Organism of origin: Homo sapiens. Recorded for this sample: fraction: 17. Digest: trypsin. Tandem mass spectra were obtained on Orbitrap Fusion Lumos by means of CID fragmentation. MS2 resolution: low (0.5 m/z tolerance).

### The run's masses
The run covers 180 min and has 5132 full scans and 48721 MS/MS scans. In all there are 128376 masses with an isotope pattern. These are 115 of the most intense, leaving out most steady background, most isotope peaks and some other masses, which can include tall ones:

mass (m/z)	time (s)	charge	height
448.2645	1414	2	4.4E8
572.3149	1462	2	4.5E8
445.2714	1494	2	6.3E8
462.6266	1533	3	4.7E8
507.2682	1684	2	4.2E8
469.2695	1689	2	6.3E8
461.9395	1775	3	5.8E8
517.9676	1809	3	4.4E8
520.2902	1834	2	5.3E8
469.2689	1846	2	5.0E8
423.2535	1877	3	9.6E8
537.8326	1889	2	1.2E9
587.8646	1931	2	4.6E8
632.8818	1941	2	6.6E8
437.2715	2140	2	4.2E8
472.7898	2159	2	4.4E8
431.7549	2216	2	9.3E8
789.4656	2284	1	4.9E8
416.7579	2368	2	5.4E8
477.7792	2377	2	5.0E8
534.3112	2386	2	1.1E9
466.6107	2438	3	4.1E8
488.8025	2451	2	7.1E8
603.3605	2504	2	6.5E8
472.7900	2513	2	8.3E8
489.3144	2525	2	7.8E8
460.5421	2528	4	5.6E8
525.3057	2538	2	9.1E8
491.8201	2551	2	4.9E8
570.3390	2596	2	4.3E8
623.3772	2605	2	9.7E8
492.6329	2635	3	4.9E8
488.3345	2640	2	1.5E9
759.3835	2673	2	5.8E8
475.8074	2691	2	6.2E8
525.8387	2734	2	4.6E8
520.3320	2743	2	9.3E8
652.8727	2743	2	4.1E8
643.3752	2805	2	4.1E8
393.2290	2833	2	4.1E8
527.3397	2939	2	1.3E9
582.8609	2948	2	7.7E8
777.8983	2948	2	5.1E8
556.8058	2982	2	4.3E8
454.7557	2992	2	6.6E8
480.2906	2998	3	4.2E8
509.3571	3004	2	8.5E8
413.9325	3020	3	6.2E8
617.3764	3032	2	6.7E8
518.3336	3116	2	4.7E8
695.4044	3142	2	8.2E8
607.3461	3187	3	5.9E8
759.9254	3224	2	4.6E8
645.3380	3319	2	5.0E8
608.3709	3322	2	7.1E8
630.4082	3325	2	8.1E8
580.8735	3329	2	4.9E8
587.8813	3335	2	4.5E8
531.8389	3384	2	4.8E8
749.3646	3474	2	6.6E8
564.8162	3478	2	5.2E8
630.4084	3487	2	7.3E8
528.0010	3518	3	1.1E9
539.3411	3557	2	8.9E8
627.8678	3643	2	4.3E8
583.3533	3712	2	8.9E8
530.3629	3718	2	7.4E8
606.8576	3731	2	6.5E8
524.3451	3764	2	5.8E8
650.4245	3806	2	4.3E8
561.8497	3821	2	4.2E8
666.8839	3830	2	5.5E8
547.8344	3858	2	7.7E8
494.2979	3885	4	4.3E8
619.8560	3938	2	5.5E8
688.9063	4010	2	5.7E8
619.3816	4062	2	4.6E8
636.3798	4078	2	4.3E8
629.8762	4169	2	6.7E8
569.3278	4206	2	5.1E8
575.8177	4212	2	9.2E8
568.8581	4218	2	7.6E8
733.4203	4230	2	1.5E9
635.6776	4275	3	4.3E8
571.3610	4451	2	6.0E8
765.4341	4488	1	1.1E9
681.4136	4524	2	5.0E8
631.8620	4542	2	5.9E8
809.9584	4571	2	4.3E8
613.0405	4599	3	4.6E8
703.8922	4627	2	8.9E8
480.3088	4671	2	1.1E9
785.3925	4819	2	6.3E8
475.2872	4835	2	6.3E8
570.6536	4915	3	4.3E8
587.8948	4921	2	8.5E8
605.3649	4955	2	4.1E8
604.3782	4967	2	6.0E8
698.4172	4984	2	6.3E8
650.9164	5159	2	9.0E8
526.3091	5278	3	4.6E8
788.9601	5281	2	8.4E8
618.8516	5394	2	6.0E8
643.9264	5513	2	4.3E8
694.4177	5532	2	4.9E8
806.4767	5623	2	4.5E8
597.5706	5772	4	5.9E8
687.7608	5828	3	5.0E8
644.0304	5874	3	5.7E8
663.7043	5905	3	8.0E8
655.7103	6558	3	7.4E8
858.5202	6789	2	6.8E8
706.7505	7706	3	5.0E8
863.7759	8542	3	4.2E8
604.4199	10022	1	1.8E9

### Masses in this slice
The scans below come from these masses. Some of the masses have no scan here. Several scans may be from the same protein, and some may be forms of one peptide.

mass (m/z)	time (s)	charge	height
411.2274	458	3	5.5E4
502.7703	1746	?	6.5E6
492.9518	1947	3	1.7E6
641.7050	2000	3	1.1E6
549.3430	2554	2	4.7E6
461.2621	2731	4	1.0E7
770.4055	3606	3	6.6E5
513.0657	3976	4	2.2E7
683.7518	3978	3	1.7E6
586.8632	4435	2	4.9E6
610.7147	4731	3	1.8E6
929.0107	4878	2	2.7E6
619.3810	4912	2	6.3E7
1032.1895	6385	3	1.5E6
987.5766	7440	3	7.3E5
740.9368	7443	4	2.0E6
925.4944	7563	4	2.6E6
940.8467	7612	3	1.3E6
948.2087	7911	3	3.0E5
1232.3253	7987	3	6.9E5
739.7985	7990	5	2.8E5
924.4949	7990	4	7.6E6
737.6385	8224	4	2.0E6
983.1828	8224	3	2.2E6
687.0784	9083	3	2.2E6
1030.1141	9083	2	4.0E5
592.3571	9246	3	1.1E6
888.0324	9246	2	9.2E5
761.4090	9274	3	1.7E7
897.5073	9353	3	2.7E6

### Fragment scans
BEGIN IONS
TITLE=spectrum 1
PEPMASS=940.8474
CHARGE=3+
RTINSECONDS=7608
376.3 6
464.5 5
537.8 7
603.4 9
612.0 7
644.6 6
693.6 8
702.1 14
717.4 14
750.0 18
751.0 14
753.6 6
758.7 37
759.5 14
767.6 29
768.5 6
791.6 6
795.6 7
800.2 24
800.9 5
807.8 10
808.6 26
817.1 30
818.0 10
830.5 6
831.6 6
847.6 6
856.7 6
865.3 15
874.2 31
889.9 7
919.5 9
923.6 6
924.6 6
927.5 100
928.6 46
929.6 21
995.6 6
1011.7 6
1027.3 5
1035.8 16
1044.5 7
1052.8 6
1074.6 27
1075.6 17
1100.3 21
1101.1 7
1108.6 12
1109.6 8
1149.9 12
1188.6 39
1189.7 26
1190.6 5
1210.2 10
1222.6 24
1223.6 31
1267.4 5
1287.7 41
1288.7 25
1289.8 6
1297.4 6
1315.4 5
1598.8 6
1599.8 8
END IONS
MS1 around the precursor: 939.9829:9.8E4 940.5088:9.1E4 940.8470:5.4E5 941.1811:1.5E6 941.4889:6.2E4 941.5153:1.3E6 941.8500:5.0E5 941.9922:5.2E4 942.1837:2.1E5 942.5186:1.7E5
Assignment: NNFFVEK(+229.16)NPTIVNFPITNVDLR
Conf.: 98%
Other candidates: none
From: Ubiquitin carboxyl-terminal hydrolase 39 (USP39, Q53GS9)
Peak identities: y6 = 717.4 | y7 +I = 830.5 | y8 +P = 927.5 | y8++ = 464.5 | y9 +F = 1074.6 | y9++ = 537.8 | y10 +N = 1188.6 | y11 +V = 1287.7 | y11++ = 644.6 | y14 +PTI = 1598.8 | y14++ = 800.2 | y16++ +K(+229.16)N = 1035.8 | y17++ +E = 1100.3 | y18++ +V = 1149.9 | y19++ +F = 1223.6 | b7 = 1108.6 | b8 +N = 1222.6 | b8++ = 612.0 | b11++ +PTI = 767.6 | b12++ +V = 817.1 | b13++ +N = 874.2 | b16++ +FPI = 1052.8 | b20++ = 1267.4 | y8 M+1 = 928.6 | y9 M+1 = 1075.6 | b7 M+1 = 1109.6 | y10 M+1 = 1189.7 | y11 M+1 = 1288.7

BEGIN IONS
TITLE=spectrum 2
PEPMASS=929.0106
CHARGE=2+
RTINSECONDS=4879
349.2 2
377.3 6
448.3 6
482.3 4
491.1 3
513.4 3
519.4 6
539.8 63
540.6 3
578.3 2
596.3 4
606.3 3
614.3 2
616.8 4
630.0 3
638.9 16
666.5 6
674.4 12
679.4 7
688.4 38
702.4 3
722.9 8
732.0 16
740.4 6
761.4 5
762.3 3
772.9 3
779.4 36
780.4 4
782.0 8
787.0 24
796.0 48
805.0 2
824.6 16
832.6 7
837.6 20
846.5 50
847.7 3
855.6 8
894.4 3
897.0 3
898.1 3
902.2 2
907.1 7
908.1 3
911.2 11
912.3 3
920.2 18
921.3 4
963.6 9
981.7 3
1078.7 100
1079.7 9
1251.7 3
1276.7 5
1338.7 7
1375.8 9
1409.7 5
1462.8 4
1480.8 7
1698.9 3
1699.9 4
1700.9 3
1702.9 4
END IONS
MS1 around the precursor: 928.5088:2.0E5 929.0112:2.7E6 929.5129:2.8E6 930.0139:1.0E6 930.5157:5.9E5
Assignment: (+229.16)-FAASK(+229.16)DPTVSQTF
Conf.: 99%
Other candidates: none
From: General transcription factor 3C polypeptide 4 (GTF3C4, Q9UKN8)
Peak identities: y4 = 482.3 | y7 +PTV = 779.4 | y8 +D = 894.4 | y9 +K(+229.16) = 1251.7 | y10 +S = 1338.7 | y11 +A = 1409.7 | y12 +A = 1480.8 | b1 +(+229.16)-F = 377.3 | b2 +A = 448.3 | b3 +A = 519.4 | b4 +S = 606.3 | b5 +K(+229.16) = 963.6 | b6 +D = 1078.7 | b6++ = 539.8 | b8 +PT = 1276.7 | b8++ = 638.9 | b9 +V = 1375.8 | b9++ = 688.4 | b11++ +SQ = 796.0 | b12++ +T = 846.5 | y7-H2O = 761.4 | b10-H2O++ = 722.9 | b11-H2O++ = 787.0 | b12-H2O++ = 837.6 | a1 = 349.2 | a4 = 578.3 | b10++ or y12-H2O++ = 732.0 | parent-H2O++ = 920.2 | y7 M+1 = 780.4 | b6 M+1 = 1079.7

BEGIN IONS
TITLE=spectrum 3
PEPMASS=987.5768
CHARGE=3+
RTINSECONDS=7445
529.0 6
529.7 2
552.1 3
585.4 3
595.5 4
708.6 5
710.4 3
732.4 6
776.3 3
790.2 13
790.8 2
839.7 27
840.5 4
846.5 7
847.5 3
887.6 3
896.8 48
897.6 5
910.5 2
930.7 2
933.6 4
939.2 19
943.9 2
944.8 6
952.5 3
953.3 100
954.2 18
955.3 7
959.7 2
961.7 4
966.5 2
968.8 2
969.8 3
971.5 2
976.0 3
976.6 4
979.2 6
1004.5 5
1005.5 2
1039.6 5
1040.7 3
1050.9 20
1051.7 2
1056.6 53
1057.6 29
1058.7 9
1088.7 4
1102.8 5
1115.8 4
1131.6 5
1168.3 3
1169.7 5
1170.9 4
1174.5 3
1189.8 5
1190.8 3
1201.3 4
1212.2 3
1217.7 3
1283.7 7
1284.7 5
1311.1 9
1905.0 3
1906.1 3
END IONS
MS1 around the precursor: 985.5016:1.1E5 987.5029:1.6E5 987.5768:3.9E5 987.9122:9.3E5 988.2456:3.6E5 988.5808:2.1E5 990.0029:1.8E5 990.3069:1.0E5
Assignment: (+229.16)-LK(+229.16)AFLASPEYVNLPINGNGK(+229.16)Q
Conf.: 99%
Other candidates: none
From: Glutathione S-transferase P (GSTP1, P09211)
Peak identities: y5 = 732.4 | y6 +N = 846.5 | y7 +I = 959.7 | y8 +P = 1056.6 | y8++ = 529.0 | y9 +L = 1169.7 | y9++ = 585.4 | y10 +N = 1283.7 | b6 = 1102.8 | b7 +S = 1189.8 | b7++ = 595.5 | b9++ +PE = 708.6 | b10++ +Y = 790.2 | b11++ +V = 839.7 | b12++ +N = 896.8 | b13 +L = 1905.0 | b13++ = 953.3 | b20+++ = 939.2 | y8-NH3 = 1039.6 | y6 M+1 = 847.5 | y8-NH3 M+1 = 1040.7 | y8 M+1 = 1057.6 | y9 M+1 = 1170.9 | b7 M+1 = 1190.8 | y10 M+1 = 1284.7 | b13 M+1 = 1906.1

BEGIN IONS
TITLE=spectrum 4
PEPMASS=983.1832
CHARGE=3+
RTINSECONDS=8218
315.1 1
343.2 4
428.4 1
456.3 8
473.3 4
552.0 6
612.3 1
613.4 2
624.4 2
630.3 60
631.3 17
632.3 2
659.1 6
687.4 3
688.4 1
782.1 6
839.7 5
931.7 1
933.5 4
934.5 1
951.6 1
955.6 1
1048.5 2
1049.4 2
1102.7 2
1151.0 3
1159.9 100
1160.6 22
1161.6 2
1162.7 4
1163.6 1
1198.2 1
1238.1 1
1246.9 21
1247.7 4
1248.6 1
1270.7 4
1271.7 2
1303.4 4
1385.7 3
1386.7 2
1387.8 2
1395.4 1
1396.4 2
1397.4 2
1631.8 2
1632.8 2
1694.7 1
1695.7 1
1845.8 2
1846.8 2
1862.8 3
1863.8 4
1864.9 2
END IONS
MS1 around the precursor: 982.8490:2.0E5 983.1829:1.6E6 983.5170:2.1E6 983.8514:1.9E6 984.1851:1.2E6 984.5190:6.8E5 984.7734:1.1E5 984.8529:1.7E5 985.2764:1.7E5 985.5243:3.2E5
Assignment: (+229.16)-LLPAPSFSLDDMDVDK(+229.16)DPGGMLR
Conf.: 99%
Other candidates: none
From: Rho guanine nucleotide exchange factor 16 (ARHGEF16, Q5VV41)
Peak identities: y6 = 630.3 | y8++ +K(+229.16)D = 552.0 | y12++ = 782.1 | y13++ +D = 839.7 | y19++ = 1162.7 | y21++ +PA = 1246.9 | y22++ +L = 1303.4 | b1 +(+229.16)-L = 343.2 | b2 +L = 456.3 | b4 +PA = 624.4 | b10 = 1270.7 | b11 +D = 1385.7 | b13 +MD = 1631.8 | b15 +VD = 1845.8 | b17++ +K(+229.16)D = 1159.9 | y6 M+1 = 631.3 | b10 M+1 = 1271.7 | b11 M+1 = 1386.7 | b13 M+1 = 1632.8 | b15 M+1 = 1846.8

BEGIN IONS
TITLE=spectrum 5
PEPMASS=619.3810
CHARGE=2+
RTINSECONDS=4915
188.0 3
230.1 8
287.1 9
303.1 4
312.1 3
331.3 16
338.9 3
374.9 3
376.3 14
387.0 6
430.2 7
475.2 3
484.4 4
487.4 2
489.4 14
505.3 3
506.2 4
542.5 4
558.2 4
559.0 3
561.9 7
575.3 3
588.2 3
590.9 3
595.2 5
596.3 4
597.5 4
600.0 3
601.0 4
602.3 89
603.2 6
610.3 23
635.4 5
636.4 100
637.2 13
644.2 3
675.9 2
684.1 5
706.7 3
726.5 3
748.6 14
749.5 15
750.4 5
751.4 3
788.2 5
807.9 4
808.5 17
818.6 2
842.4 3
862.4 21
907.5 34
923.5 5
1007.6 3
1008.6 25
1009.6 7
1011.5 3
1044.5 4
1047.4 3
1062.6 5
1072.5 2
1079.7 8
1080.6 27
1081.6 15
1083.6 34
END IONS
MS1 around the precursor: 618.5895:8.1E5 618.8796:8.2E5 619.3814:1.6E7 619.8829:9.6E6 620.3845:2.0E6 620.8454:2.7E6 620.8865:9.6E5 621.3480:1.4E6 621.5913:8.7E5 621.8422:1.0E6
Assignment: (+229.16)-TVGDFLK(+229.16)
Conf.: 99%
Other candidates: none
From: 2'-5'-oligoadenylate synthase 3 (OAS3, Q9Y6K5)
Peak identities: y1 +K(+229.16) = 376.3 | y2 +L = 489.4 | y3 +F = 636.4 | y5 +GD = 808.5 | y6 +V = 907.5 | b1 +(+229.16)-T = 331.3 | b2 +V = 430.2 | b3 +G = 487.4 | b4 +D = 602.3 | b5 +F = 749.5 | b6 +L = 862.4 | parent-H2O++ = 610.3 | b4 M+1 = 603.2 | b5 M+1 = 750.4

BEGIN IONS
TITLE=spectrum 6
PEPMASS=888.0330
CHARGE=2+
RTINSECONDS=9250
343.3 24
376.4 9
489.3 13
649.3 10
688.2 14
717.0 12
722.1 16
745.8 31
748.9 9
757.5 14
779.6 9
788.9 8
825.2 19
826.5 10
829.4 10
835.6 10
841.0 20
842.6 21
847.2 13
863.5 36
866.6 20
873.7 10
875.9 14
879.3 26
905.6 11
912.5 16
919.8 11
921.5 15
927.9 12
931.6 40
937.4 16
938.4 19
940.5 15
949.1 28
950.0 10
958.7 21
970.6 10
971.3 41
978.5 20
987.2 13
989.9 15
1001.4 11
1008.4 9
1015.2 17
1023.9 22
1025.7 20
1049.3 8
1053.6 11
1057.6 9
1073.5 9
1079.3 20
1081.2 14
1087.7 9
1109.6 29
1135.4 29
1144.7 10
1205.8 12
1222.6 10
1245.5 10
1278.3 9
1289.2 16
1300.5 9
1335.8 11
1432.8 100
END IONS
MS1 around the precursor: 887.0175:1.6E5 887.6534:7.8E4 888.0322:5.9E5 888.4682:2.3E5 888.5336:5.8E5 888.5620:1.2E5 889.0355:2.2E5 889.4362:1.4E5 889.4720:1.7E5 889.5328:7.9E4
Assignment: (+229.16)-LPLLMDTLC(+57.02)LK(+229.16)
Conf.: 99%
Other candidates: none
From: Rho guanine nucleotide exchange factor 16 (ARHGEF16, Q5VV41)
Peak identities: y1 +K(+229.16) = 376.4 | y2 +L = 489.3 | y3 +C(+57.02) = 649.3 | y5 +TL = 863.5 | y6 +D = 978.5 | y7 +M = 1109.6 | y8 +L = 1222.6 | y9 +L = 1335.8 | y10 +P = 1432.8 | y10++ = 717.0 | b1 +(+229.16)-L = 343.3 | b6 = 912.5 | b5-H2O = 779.6 | parent-H2O++ = 879.3

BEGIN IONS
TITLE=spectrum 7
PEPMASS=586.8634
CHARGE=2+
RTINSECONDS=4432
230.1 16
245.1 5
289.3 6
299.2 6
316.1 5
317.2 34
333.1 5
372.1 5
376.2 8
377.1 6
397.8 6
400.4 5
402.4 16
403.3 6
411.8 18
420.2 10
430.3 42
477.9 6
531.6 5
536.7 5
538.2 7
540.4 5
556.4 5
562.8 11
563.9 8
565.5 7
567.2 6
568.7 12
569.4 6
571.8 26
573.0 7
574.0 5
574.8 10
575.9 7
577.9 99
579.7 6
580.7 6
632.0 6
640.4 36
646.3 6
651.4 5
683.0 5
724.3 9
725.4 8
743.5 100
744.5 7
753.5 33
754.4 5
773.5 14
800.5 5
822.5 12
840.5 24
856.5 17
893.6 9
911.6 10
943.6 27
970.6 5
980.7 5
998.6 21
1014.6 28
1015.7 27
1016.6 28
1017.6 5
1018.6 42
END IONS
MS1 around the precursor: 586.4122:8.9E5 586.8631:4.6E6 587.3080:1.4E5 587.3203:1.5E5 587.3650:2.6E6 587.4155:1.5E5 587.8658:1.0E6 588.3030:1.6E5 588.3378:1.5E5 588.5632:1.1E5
Assignment: (+229.16)-SLPLISASR
Conf.: 99%
Other candidates: none
From: Rho guanine nucleotide exchange factor 16 (ARHGEF16, Q5VV41)
Peak identities: y3 +ASR = 333.1 | y4 +S = 420.2 | y6 +LI = 646.3 | y7 +P = 743.5 | y8 +L = 856.5 | b1 +(+229.16)-S = 317.2 | b2 +L = 430.3 | b4 +PL = 640.4 | b5 +I = 753.5 | b6 +S = 840.5 | b7 +A = 911.6 | b8 +S = 998.6 | y2-NH3 = 245.1 | y3-NH3 = 316.1 | b6-H2O = 822.5 | b7-H2O = 893.6 | b8-H2O = 980.7 | a1 = 289.3 | a2 = 402.4 | parent-H2O++ = 577.9 | y7 M+1 = 744.5 | b5 M+1 = 754.4

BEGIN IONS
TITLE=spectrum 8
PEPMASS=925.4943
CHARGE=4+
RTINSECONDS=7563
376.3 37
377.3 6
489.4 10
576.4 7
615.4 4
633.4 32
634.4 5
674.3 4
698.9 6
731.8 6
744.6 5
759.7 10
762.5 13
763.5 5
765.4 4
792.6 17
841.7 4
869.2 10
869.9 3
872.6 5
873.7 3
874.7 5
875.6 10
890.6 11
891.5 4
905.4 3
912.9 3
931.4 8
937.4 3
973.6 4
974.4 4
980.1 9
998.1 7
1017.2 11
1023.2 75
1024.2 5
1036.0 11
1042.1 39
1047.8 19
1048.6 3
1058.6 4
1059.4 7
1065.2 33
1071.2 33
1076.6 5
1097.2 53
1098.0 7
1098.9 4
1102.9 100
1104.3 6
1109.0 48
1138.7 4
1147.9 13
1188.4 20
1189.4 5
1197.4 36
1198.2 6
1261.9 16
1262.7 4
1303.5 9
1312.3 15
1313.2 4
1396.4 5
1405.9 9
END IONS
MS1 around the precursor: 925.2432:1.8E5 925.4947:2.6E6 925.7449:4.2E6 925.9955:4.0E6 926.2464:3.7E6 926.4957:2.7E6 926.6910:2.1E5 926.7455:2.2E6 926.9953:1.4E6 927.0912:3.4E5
Assignment: (+229.16)-M(+15.99)LLADQGQSW(+3.99)K(+229.16)EEVVTVETWQEGSLK(+229.16)
Conf.: 85%
Other candidates: other (15%)
From: Glutathione S-transferase P (GSTP1, P09211)
Peak identities: y1 +K(+229.16) = 376.3 | y2 +L = 489.4 | y3 +S = 576.4 | y4 +G = 633.4 | y5 +E = 762.5 | y6 +Q = 890.6 | y7 +W = 1076.6 | y10 +VET = 1405.9 | b1 +(+229.16)-M(+15.99) = 377.3 | b4 +LLA = 674.3 | b7 +DQG = 974.4 | b11++ = 869.2 | b13++ +EE = 998.1 | b14++ +V = 1047.8 | b15++ +V = 1097.2 | b16++ +T = 1147.9 | b17++ +V = 1197.4 | b18++ +E = 1261.9 | b19++ +T = 1312.3 | y4-H2O = 615.4 | y5-H2O = 744.6 | y7-H2O = 1058.6 | b16-H2O++ = 1138.7 | b17-H2O++ = 1188.4 | b19-H2O++ = 1303.5 | y4 M+1 = 634.4 | y5 M+1 = 763.5 | y6 M+1 = 891.5

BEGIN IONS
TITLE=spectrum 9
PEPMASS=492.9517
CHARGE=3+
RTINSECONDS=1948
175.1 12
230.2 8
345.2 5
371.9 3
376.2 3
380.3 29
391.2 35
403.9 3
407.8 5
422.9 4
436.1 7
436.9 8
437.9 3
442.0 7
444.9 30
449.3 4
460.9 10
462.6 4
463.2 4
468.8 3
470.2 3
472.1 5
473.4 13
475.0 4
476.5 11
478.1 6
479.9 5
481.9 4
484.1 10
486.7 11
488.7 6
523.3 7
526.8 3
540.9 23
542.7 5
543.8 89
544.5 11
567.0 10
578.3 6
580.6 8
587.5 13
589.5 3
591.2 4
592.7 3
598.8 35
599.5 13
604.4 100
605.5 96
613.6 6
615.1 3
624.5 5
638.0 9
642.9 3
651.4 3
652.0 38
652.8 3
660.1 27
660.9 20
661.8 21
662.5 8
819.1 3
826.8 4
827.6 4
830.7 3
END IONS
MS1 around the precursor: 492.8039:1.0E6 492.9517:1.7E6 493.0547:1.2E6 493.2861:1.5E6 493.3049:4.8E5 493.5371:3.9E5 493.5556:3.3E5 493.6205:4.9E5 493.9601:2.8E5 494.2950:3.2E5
Assignment: (+229.16)-DK(+229.16)GIVDSER
Conf.: 99%
Other candidates: none
From: Reticulon-3 (RTN3, O95197)
Peak identities: y1 +R = 175.1 | y3 +SE = 391.2 | y8++ = 567.0 | b1 +(+229.16)-D = 345.2 | b3++ +K(+229.16)G = 380.3 | b4++ +I = 436.9 | b5++ +V = 486.7 | b6++ +D = 543.8 | b7++ +S = 587.5 | b8++ +E = 652.0

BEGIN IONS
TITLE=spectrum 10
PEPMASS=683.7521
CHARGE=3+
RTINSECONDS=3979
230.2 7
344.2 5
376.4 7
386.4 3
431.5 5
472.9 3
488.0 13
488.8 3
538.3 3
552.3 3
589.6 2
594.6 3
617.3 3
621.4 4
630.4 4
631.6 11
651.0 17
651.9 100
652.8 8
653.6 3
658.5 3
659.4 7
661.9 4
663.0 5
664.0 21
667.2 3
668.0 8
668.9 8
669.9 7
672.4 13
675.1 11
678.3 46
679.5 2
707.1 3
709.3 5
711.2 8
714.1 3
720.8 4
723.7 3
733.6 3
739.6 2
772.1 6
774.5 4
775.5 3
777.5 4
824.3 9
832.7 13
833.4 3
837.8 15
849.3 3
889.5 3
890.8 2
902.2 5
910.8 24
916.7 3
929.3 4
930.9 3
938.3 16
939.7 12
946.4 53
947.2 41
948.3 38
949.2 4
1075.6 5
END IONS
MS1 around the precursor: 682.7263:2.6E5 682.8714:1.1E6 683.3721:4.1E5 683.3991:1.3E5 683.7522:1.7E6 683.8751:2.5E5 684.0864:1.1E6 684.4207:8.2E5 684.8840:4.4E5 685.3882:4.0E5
Assignment: (+229.16)-RNEFLGELQK(+229.16)K(+229.16)
Conf.: 99%
Other candidates: none
From: Septin-6 (SEPTIN6, Q14141) (or a close relative)
Peak identities: y1 +K(+229.16) = 376.4 | y2 +K(+229.16) = 733.6 | y4++ +LQ = 488.0 | y8++ = 711.2 | y10++ +NE = 832.7 | b1 +(+229.16)-R = 386.4 | b5 = 889.5 | b6 +G = 946.4 | b7 +E = 1075.6 | b7++ = 538.3 | b10++ +LQK(+229.16) = 837.8

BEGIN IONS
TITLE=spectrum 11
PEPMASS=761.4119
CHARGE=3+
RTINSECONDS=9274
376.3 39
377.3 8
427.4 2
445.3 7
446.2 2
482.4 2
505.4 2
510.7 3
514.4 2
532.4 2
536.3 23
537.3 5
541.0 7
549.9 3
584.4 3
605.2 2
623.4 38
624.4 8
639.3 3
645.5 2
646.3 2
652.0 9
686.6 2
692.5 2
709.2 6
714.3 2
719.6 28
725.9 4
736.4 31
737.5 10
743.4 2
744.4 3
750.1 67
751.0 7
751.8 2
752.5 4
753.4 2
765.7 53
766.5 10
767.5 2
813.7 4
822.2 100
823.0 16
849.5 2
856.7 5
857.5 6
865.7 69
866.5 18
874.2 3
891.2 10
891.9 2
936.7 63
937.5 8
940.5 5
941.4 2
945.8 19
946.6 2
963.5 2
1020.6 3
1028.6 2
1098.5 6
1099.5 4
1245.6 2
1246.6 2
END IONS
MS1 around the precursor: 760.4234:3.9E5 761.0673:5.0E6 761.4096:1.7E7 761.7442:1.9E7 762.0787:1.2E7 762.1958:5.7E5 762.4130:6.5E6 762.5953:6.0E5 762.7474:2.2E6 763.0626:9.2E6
Assignment: (+229.16)-M(+15.99)EFPDLGK(+229.16)HC(+57.02)SEK(+229.16) via the M+1 peak
Conf.: 60%
Other candidates: other (40%)
From: AN1-type zinc finger protein 2A (ZFAND2A, Q8N6M9), if the peptide is right
Peak identities: y1 +K(+229.16) = 376.3 | y2 +E = 505.4 | y4 +C(+57.02)S = 752.5 | y5++ +H = 445.3 | y8++ +LGK(+229.16) = 709.2 | b9++ = 765.7 | y4 M+1 = 753.4

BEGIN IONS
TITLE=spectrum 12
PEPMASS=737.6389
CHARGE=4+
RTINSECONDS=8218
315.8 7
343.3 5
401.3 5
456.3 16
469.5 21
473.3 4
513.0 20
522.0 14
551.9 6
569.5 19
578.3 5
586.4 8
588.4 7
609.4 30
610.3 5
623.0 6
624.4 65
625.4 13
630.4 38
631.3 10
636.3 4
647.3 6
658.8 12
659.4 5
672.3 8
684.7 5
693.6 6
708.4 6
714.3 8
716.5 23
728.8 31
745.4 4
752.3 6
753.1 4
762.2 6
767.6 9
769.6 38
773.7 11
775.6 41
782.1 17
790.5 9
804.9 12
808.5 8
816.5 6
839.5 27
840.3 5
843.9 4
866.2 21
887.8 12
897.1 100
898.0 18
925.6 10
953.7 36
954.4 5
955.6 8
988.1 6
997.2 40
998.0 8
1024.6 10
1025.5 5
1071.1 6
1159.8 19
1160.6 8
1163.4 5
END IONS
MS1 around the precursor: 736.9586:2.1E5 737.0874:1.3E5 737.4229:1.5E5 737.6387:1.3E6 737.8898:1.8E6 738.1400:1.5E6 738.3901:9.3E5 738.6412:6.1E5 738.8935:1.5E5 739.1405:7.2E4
The same neutral mass as scan 4, at another charge and at about the same time. Recurring here: scan 4's b1, b2, b4, b17++, y6, y8++, y12++ and y13++.
Assignment: (+229.16)-LLPAPSFSLDDMDVDK(+229.16)DPGGMLR
Conf.: 99%
Other candidates: none
From: Rho guanine nucleotide exchange factor 16 (ARHGEF16, Q5VV41)
Peak identities: y6 = 630.4 | y6++ = 315.8 | y7 +D = 745.4 | y8++ +K(+229.16) = 551.9 | y9++ +D = 609.4 | y10++ +V = 658.8 | y11++ +D = 716.5 | y12++ +M = 782.1 | y13++ +D = 839.5 | y14++ +D = 897.1 | y15++ +L = 953.7 | y16++ +S = 997.2 | y17+++ +F = 714.3 | y19+++ +PS = 775.6 | b1 +(+229.16)-L = 343.3 | b2 +L = 456.3 | b4 +PA = 624.4 | b6 +PS = 808.5 | b7 +F = 955.6 | b13++ = 816.5 | b14++ +V = 866.2 | b17++ +DK(+229.16)D = 1159.8 | y3-H2O = 401.3 | b6-H2O = 790.5 | b8-H2O = 1024.6 | y12+++ or b8++ = 522.0 | b4 M+1 = 625.4 | y6 M+1 = 631.3 | b8-H2O M+1 = 1025.5

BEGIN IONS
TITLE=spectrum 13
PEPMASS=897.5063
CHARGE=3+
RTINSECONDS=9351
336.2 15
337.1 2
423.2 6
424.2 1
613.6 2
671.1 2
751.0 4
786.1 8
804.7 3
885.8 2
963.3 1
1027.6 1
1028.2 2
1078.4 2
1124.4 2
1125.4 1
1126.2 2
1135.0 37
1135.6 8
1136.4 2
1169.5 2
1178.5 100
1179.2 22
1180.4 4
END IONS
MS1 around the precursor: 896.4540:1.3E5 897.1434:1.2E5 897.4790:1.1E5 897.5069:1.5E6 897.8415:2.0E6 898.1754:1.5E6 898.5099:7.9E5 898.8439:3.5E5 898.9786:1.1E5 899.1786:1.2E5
Assignment: (+229.16)-DVPLTIK(+229.16)DPAVGFLETISPGY
Conf.: 90%
Other candidates: none
From: Lysosomal acid glucosylceramidase (GBA1, P04062)
Peak identities: y3 +PGY = 336.2 | y4 +S = 423.2 | b7++ = 613.6 | b11++ = 804.7 | b17++ = 1135.0 | b18++ +S = 1178.5 | b18-H2O++ = 1169.5 | y4 M+1 = 424.2

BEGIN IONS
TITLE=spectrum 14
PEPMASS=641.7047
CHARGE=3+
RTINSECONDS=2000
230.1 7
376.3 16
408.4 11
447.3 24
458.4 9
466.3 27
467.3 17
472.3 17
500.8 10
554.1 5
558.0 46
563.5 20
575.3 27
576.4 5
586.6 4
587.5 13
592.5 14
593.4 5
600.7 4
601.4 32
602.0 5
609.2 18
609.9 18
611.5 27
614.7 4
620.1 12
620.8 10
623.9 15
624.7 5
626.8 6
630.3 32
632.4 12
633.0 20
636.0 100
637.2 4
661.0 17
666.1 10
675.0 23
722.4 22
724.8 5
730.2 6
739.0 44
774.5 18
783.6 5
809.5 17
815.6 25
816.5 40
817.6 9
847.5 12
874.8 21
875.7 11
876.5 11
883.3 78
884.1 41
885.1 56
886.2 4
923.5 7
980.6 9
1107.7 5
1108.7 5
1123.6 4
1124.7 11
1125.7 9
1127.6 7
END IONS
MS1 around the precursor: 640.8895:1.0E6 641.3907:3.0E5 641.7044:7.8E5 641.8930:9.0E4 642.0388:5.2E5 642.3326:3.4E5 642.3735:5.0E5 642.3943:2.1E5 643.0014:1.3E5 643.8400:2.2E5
Assignment: (+229.16)-K(+229.16)NNQGNSFQAK(+229.16)
Conf.: 99%
Other candidates: none
From: PHD finger protein 20-like protein 1 (PHF20L1, A8MW92)
Peak identities: y1 +K(+229.16) = 376.3 | y2 +A = 447.3 | y3 +Q = 575.3 | y4 +F = 722.4 | y5 +S = 809.5 | y6 +N = 923.5 | y7 +G = 980.6 | b1 +(+229.16)-K(+229.16) = 587.5 | b3 +NN = 815.6 | b3++ = 408.4 | b4++ +Q = 472.3 | b5++ +G = 500.8 | b6++ +N = 558.0 | b7++ +S = 601.4 | b8++ +F = 675.0 | b9++ +Q = 739.0 | b10++ +A = 774.5 | b7-H2O++ = 592.5 | b8-H2O++ = 666.1 | parent-H2O+++ = 636.0 | y3 M+1 = 576.4

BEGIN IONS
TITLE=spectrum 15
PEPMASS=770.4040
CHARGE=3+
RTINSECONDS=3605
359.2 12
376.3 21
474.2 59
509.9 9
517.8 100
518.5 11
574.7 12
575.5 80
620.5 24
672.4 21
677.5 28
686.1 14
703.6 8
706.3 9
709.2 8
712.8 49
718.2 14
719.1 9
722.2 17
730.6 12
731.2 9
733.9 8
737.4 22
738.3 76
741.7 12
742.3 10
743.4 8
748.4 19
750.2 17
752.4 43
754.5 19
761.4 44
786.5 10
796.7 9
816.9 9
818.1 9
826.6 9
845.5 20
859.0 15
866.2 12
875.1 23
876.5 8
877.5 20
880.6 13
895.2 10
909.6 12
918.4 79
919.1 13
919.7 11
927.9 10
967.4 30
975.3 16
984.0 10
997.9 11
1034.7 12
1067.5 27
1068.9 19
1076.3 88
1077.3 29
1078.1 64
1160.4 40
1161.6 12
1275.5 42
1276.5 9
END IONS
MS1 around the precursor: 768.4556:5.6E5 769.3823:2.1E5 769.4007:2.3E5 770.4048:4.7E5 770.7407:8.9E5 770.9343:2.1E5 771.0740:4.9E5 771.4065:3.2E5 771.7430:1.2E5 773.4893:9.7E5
Assignment: (+229.16)-EDSPQVC(+57.02)DDK(+229.16)GPFK(+229.16)
Conf.: 99%
Other candidates: none
From: Centrosomal P4.1-associated protein (CPAP, Q9HC77)
Peak identities: y1 +K(+229.16) = 376.3 | y3 +PF = 620.5 | y4 +G = 677.5 | y5 +K(+229.16) = 1034.7 | y5++ = 517.8 | y6++ +D = 575.5 | y8++ +C(+57.02)D = 712.8 | y10++ +QV = 826.6 | y11++ +P = 875.1 | y12++ +S = 918.4 | b1 +(+229.16)-E = 359.2 | b2 +D = 474.2 | b5 +SPQ = 786.5 | b8 +VC(+57.02)D = 1160.4 | b9 +D = 1275.5 | b10++ +K(+229.16) = 816.9 | b11++ +G = 845.5 | b8 M+1 = 1161.6 | b9 M+1 = 1276.5

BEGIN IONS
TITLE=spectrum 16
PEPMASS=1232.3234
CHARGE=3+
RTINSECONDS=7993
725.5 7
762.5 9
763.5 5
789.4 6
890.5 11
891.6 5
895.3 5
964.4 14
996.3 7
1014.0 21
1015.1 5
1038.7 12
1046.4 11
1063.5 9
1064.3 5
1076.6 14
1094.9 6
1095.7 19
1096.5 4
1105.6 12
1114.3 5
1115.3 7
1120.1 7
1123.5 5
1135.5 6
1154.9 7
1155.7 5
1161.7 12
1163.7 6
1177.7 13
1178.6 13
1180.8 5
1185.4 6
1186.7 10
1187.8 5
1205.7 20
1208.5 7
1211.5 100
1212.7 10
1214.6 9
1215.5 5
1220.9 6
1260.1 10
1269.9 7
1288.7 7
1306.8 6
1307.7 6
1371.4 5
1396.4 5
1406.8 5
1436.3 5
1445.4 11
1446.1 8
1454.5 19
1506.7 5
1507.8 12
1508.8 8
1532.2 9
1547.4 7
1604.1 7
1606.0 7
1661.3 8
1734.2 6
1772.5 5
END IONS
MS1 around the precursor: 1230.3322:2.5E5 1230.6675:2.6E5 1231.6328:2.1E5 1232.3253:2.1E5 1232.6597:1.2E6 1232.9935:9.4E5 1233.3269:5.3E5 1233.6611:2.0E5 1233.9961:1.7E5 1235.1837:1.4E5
Compared with scan 8, this peptide measures about 4.00 Da lighter. Shared peaks include scan 8's y5, y6 and y7. Moved by the same mass, divided by the ion's charge: that scan's b13++ to 996.3, b18++ to 1260.1.
Assignment: (+229.16)-M(+15.99)LLADQGQSWK(+229.16)EEVVTVETWQEGSLK(+229.16)
Conf.: 90%
Other candidates: none
From: Glutathione S-transferase P (GSTP1, P09211)
Peak identities: y5 = 762.5 | y6 +Q = 890.5 | y7 +W = 1076.6 | y8 +T = 1177.7 | y9 +E = 1306.8 | y11 +TV = 1506.7 | y12 +V = 1606.0 | b5 = 789.4 | b13++ = 996.3 | b18++ = 1260.1 | b22++ = 1532.2 | y5 M+1 = 763.5 | y6 M+1 = 891.6 | y9 M+1 = 1307.7

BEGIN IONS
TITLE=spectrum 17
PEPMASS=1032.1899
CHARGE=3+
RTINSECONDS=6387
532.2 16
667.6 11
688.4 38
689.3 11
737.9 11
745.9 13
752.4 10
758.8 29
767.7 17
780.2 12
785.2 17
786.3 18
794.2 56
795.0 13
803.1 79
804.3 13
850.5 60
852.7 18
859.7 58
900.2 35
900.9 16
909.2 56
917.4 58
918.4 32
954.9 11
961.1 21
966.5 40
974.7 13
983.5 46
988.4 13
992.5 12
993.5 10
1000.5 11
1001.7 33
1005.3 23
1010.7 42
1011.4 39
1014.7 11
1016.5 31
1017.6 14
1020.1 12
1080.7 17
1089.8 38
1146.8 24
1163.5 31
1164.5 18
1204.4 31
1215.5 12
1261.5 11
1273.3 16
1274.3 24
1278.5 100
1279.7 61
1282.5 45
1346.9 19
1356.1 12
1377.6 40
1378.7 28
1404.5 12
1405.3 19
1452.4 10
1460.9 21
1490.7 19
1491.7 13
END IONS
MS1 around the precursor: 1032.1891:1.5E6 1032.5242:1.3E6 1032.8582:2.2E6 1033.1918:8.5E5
Assignment: TLGLYGK(+229.16)DQQEAALVDM(+15.99)VNDGVEDLR
Conf.: 99%
Other candidates: none
From: Glutathione S-transferase P (GSTP1, P09211)
Peak identities: y4 = 532.2 | y6 +GV = 688.4 | y8 +ND = 917.4 | y9 +V = 1016.5 | y10 +M(+15.99) = 1163.5 | y11 +D = 1278.5 | y12 +V = 1377.6 | y13 +L = 1490.7 | y13++ = 745.9 | y21++ = 1274.3 | y22++ +Y = 1356.1 | y24+++ +GL = 961.1 | b10++ = 667.6 | b12++ +EA = 767.7 | b13++ +A = 803.1 | b14++ +L = 859.7 | b15++ +V = 909.2 | b16++ +D = 966.5 | b18++ +M(+15.99)V = 1089.8 | b19++ +N = 1146.8 | b20++ +D = 1204.4 | b22++ +GV = 1282.5 | b24++ +ED = 1404.5 | b25++ +L = 1460.9 | y7-NH3 = 786.3 | y11-NH3 = 1261.5 | y18-H2O++ = 1000.5 | b15-H2O++ = 900.2 | b18-H2O++ = 1080.7 | b22-H2O++ = 1273.3 | b23++ or y22-H2O++ = 1346.9 | y6 M+1 = 689.3 | y8 M+1 = 918.4 | y9 M+1 = 1017.6 | y10 M+1 = 1164.5 | y11 M+1 = 1279.7 | y12 M+1 = 1378.7 | y13 M+1 = 1491.7

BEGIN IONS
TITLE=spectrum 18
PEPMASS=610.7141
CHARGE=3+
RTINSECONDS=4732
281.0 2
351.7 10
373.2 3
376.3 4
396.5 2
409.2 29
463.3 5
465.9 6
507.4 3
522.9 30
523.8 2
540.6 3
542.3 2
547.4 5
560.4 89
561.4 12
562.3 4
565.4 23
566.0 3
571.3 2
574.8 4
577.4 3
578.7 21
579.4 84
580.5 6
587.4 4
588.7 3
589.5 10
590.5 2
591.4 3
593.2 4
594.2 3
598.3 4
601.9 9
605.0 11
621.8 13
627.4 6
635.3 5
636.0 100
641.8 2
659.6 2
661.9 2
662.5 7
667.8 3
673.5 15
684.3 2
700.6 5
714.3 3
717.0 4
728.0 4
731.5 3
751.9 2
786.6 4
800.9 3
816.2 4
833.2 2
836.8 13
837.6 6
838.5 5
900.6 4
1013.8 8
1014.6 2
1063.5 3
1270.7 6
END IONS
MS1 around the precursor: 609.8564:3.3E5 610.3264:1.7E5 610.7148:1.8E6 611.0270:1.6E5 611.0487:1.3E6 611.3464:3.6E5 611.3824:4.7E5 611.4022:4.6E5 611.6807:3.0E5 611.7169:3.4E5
Assignment: (+229.16)-K(+229.16)DDINLLPSK(+229.16)
Conf.: 99%
Other candidates: none
From: Targeting protein for Xklp2 (TPX2, Q9ULW0)
Peak identities: y1 +K(+229.16) = 376.3 | y2 +S = 463.3 | y3 +P = 560.4 | y4 +L = 673.5 | y5 +L = 786.6 | y6 +N = 900.6 | y7 +I = 1013.8 | y7++ = 507.4 | b1 +(+229.16)-K(+229.16) = 587.4 | b2++ +D = 351.7 | b3++ +D = 409.2 | b5++ +IN = 522.9 | b6++ +L = 579.4 | b7 +L = 1270.7 | b7++ = 636.0 | b9++ +PS = 728.0 | parent-H2O+++ = 605.0 | y3 M+1 = 561.4 | y7 M+1 = 1014.6

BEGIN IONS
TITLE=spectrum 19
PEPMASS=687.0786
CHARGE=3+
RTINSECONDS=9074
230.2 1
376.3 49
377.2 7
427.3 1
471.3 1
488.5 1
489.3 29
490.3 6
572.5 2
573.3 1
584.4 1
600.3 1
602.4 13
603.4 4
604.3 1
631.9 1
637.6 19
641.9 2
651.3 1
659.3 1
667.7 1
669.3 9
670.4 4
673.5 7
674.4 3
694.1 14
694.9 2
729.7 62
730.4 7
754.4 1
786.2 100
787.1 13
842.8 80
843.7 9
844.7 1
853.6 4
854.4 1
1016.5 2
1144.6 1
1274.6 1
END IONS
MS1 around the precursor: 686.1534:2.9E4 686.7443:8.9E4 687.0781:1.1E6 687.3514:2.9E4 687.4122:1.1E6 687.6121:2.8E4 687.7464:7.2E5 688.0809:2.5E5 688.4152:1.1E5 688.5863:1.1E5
Assignment: (+229.16)-GPIEQVYQEIAILK(+229.16)
Conf.: 99%
Other candidates: none
From: Calcium/calmodulin-dependent protein kinase kinase 2 (CAMKK2, Q96RR4)
Peak identities: y1 +K(+229.16) = 376.3 | y2 +L = 489.3 | y3 +I = 602.4 | y4 +A = 673.5 | b5 = 754.4 | b6 +V = 853.6 | b7 +Y = 1016.5 | b8 +Q = 1144.6 | b9++ +E = 637.6 | b10++ +I = 694.1 | b11++ +A = 729.7 | b12++ +I = 786.2 | b13++ +L = 842.8 | y1 M+1 = 377.2 | y2 M+1 = 490.3 | y3 M+1 = 603.4 | y4 M+1 = 674.4 | b6 M+1 = 854.4

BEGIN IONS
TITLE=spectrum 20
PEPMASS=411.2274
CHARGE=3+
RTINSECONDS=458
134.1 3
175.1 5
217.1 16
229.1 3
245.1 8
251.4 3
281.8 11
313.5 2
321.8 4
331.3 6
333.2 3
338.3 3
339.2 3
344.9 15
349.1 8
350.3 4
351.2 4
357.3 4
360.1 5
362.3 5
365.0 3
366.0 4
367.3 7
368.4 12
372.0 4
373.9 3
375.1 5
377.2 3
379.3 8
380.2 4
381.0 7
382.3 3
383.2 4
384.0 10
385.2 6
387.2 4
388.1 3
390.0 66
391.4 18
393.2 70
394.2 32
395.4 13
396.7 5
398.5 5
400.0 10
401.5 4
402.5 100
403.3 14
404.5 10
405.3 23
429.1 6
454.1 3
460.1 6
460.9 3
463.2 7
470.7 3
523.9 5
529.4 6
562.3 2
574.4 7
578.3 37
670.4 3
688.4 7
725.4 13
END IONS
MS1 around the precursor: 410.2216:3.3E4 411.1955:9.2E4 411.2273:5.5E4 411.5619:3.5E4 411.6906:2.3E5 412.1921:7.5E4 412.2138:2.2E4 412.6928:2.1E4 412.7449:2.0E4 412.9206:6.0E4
Assignment: (+229.16)-M(+15.99)GVHHLHR
Conf.: 90%
Other candidates: none
From: Tight junction-associated protein 1 (TJAP1, Q5JTD0)
Peak identities: y1 +R = 175.1 | y4 +HLH = 562.3 | y4++ = 281.8 | y6++ +VH = 400.0 | b1 +(+229.16)-M(+15.99) = 377.2 | b4 +GVH = 670.4 | a1 = 349.1 | parent-H2O+++ = 405.3

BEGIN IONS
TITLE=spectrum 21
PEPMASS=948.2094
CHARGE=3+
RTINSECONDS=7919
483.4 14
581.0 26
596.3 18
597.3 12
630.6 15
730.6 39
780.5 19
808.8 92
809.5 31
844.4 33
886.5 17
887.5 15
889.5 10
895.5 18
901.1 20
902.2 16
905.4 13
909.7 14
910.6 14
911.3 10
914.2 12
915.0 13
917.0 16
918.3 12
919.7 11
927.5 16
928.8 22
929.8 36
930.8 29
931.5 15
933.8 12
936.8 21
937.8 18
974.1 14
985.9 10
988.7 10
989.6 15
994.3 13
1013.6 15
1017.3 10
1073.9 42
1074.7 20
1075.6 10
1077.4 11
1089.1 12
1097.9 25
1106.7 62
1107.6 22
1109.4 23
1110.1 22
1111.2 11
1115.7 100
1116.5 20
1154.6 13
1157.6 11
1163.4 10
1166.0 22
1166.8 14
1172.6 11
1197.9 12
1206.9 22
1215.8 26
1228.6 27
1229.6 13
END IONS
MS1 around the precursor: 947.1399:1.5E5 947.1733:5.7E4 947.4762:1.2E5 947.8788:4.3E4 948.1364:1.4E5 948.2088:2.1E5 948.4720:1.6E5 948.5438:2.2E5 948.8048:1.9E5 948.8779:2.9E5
Assignment: (+42.01)-AQASLLAC(+57.02)EGLAGVSLVPTAASK(+229.16)K(+229.16)
Conf.: 90%
Other candidates: none
From: Zinc finger protein 740 (ZNF740, Q8NDX6)
Peak identities: y7++ = 581.0 | y8++ +V = 630.6 | y10++ +SL = 730.6 | y12++ +GV = 808.8 | y17++ = 1073.9 | y18++ +A = 1109.4 | y19++ +L = 1166.0 | y13++ or y21+++ = 844.4

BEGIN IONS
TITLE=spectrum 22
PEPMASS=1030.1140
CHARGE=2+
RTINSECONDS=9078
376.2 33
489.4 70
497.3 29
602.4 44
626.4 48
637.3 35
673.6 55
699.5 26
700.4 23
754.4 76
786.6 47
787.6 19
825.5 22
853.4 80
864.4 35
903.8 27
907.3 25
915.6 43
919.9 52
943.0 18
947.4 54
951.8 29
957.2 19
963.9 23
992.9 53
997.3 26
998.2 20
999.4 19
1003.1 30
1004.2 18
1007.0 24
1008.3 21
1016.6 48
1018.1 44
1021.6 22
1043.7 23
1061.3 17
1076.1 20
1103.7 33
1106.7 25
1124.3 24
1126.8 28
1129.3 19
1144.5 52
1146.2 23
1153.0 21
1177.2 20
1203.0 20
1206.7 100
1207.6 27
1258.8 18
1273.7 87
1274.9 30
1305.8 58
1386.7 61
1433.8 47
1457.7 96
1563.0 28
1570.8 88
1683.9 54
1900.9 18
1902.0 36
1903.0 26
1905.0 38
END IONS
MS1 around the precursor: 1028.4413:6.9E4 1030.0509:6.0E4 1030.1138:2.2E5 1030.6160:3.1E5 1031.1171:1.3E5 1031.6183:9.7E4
The same neutral mass as scan 19, in a different charge state and at about the same time. Shared peaks include scan 19's b5, b6, b7, b8, y1, y2, y3 and y4.
Assignment: (+229.16)-GPIEQVYQEIAILK(+229.16)
Conf.: 99%
Other candidates: none
From: Calcium/calmodulin-dependent protein kinase kinase 2 (CAMKK2, Q96RR4)
Peak identities: y1 +K(+229.16) = 376.2 | y2 +L = 489.4 | y3 +I = 602.4 | y4 +A = 673.6 | y5 +I = 786.6 | y6 +E = 915.6 | y7 +Q = 1043.7 | y8 +Y = 1206.7 | y9 +V = 1305.8 | y10 +Q = 1433.8 | y11 +E = 1563.0 | b3 +(+229.16)-GPI = 497.3 | b4 +E = 626.4 | b5 +Q = 754.4 | b6 +V = 853.4 | b7 +Y = 1016.6 | b8 +Q = 1144.5 | b9 +E = 1273.7 | b10 +I = 1386.7 | b11 +A = 1457.7 | b12 +I = 1570.8 | b13 +L = 1683.9 | a6 = 825.5 | y5 M+1 = 787.6 | y8 M+1 = 1207.6

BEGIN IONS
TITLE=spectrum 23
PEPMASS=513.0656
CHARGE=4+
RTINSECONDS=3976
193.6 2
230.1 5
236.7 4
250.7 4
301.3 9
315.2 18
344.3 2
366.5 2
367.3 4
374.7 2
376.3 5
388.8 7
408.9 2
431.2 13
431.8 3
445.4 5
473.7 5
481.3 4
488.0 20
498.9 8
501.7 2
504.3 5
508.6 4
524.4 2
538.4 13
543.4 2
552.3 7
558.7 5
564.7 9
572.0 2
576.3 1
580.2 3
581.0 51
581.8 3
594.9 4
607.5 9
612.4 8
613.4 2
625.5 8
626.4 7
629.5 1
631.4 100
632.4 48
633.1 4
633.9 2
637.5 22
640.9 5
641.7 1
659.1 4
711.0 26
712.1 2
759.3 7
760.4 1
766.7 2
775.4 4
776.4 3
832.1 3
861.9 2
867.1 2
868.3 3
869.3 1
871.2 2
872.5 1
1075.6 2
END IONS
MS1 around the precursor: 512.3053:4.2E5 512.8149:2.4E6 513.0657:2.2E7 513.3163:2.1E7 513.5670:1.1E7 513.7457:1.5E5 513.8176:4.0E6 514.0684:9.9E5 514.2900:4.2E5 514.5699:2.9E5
Same neutral mass as scan 10, in a different charge state and at about the same time. Shared peaks include scan 10's b7, b7++, y1, y4++ and y8++.
Assignment: (+229.16)-RNEFLGELQK(+229.16)K(+229.16)
Conf.: 99%
Other candidates: none
From: Septin-6 (SEPTIN6, Q14141) (or a close relative)
Peak identities: y1 +K(+229.16) = 376.3 | y2++ +K(+229.16) = 367.3 | y3++ +Q = 431.2 | y4++ +L = 488.0 | y5++ +E = 552.3 | y6++ +G = 581.0 | y7++ +L = 637.5 | y8++ +F = 711.0 | y9++ +E = 775.4 | b2++ +(+229.16)-RN = 250.7 | b3++ +E = 315.2 | b4++ +F = 388.8 | b5++ +L = 445.4 | b6++ +G = 473.7 | b7 +E = 1075.6 | b7++ = 538.4 | b8++ +L = 594.9 | b9++ +Q = 659.1 | b3-NH3 = 612.4 | b4-NH3 = 759.3 | b3-NH3 M+1 = 613.4 | b4-NH3 M+1 = 760.4

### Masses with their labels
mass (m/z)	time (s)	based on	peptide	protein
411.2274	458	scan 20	(+229.16)-M(+15.99)GVHHLHR	TJAP1
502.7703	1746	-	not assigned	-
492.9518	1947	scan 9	(+229.16)-DK(+229.16)GIVDSER	RTN3
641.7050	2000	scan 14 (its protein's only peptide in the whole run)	(+229.16)-K(+229.16)NNQGNSFQAK(+229.16)	PHF20L1 (rests on one peptide)
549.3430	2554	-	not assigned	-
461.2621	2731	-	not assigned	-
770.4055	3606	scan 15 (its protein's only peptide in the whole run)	(+229.16)-EDSPQVC(+57.02)DDK(+229.16)GPFK(+229.16)	CPAP (rests on one peptide)
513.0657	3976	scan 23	(+229.16)-RNEFLGELQK(+229.16)K(+229.16)	SEPTIN6 (or a close relative)
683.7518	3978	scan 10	(+229.16)-RNEFLGELQK(+229.16)K(+229.16)	SEPTIN6 (or a close relative)
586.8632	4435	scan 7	(+229.16)-SLPLISASR	ARHGEF16
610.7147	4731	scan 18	(+229.16)-K(+229.16)DDINLLPSK(+229.16)	TPX2
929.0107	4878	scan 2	(+229.16)-FAASK(+229.16)DPTVSQTF	GTF3C4
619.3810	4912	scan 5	(+229.16)-TVGDFLK(+229.16)	OAS3
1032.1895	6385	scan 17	TLGLYGK(+229.16)DQQEAALVDM(+15.99)VNDGVEDLR	GSTP1
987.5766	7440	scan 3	(+229.16)-LK(+229.16)AFLASPEYVNLPINGNGK(+229.16)Q	GSTP1
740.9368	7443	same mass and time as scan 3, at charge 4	(+229.16)-LK(+229.16)AFLASPEYVNLPINGNGK(+229.16)Q	GSTP1
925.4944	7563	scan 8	(+229.16)-M(+15.99)LLADQGQSW(+3.99)K(+229.16)EEVVTVETWQEGSLK(+229.16)	GSTP1
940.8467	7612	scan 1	NNFFVEK(+229.16)NPTIVNFPITNVDLR	USP39
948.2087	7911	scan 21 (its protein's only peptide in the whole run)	(+42.01)-AQASLLAC(+57.02)EGLAGVSLVPTAASK(+229.16)K(+229.16)	ZNF740 (rests on one peptide)
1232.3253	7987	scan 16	(+229.16)-M(+15.99)LLADQGQSWK(+229.16)EEVVTVETWQEGSLK(+229.16)	GSTP1
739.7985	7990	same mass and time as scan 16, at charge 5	(+229.16)-M(+15.99)LLADQGQSWK(+229.16)EEVVTVETWQEGSLK(+229.16)	GSTP1
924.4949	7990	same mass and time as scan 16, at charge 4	(+229.16)-M(+15.99)LLADQGQSWK(+229.16)EEVVTVETWQEGSLK(+229.16)	GSTP1
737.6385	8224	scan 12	(+229.16)-LLPAPSFSLDDMDVDK(+229.16)DPGGMLR	ARHGEF16
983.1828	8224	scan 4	(+229.16)-LLPAPSFSLDDMDVDK(+229.16)DPGGMLR	ARHGEF16
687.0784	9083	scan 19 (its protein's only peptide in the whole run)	(+229.16)-GPIEQVYQEIAILK(+229.16)	CAMKK2 (rests on one peptide)
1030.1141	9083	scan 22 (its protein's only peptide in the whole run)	(+229.16)-GPIEQVYQEIAILK(+229.16)	CAMKK2 (rests on one peptide)
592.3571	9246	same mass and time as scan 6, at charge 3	(+229.16)-LPLLMDTLC(+57.02)LK(+229.16)	ARHGEF16
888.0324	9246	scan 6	(+229.16)-LPLLMDTLC(+57.02)LK(+229.16)	ARHGEF16
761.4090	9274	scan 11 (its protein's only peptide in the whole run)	(+229.16)-M(+15.99)EFPDLGK(+229.16)HC(+57.02)SEK(+229.16) via the M+1 peak (uncertain)	ZFAND2A, if the peptide is right (rests on one peptide)
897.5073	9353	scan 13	(+229.16)-DVPLTIK(+229.16)DPAVGFLETISPGY	GBA1

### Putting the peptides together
- Scans 3, 8, 16 and 17: 3 peptides of Glutathione S-transferase P (GSTP1, P09211). These scans cover residues 20-45, 76-101 and 190-210 of its 210 residues.
- Scans 4, 6, 7 and 12: 3 peptides of Rho guanine nucleotide exchange factor 16 (ARHGEF16, Q5VV41). These scans cover residues 124-146, 430-440 and 492-500 of its 709 residues.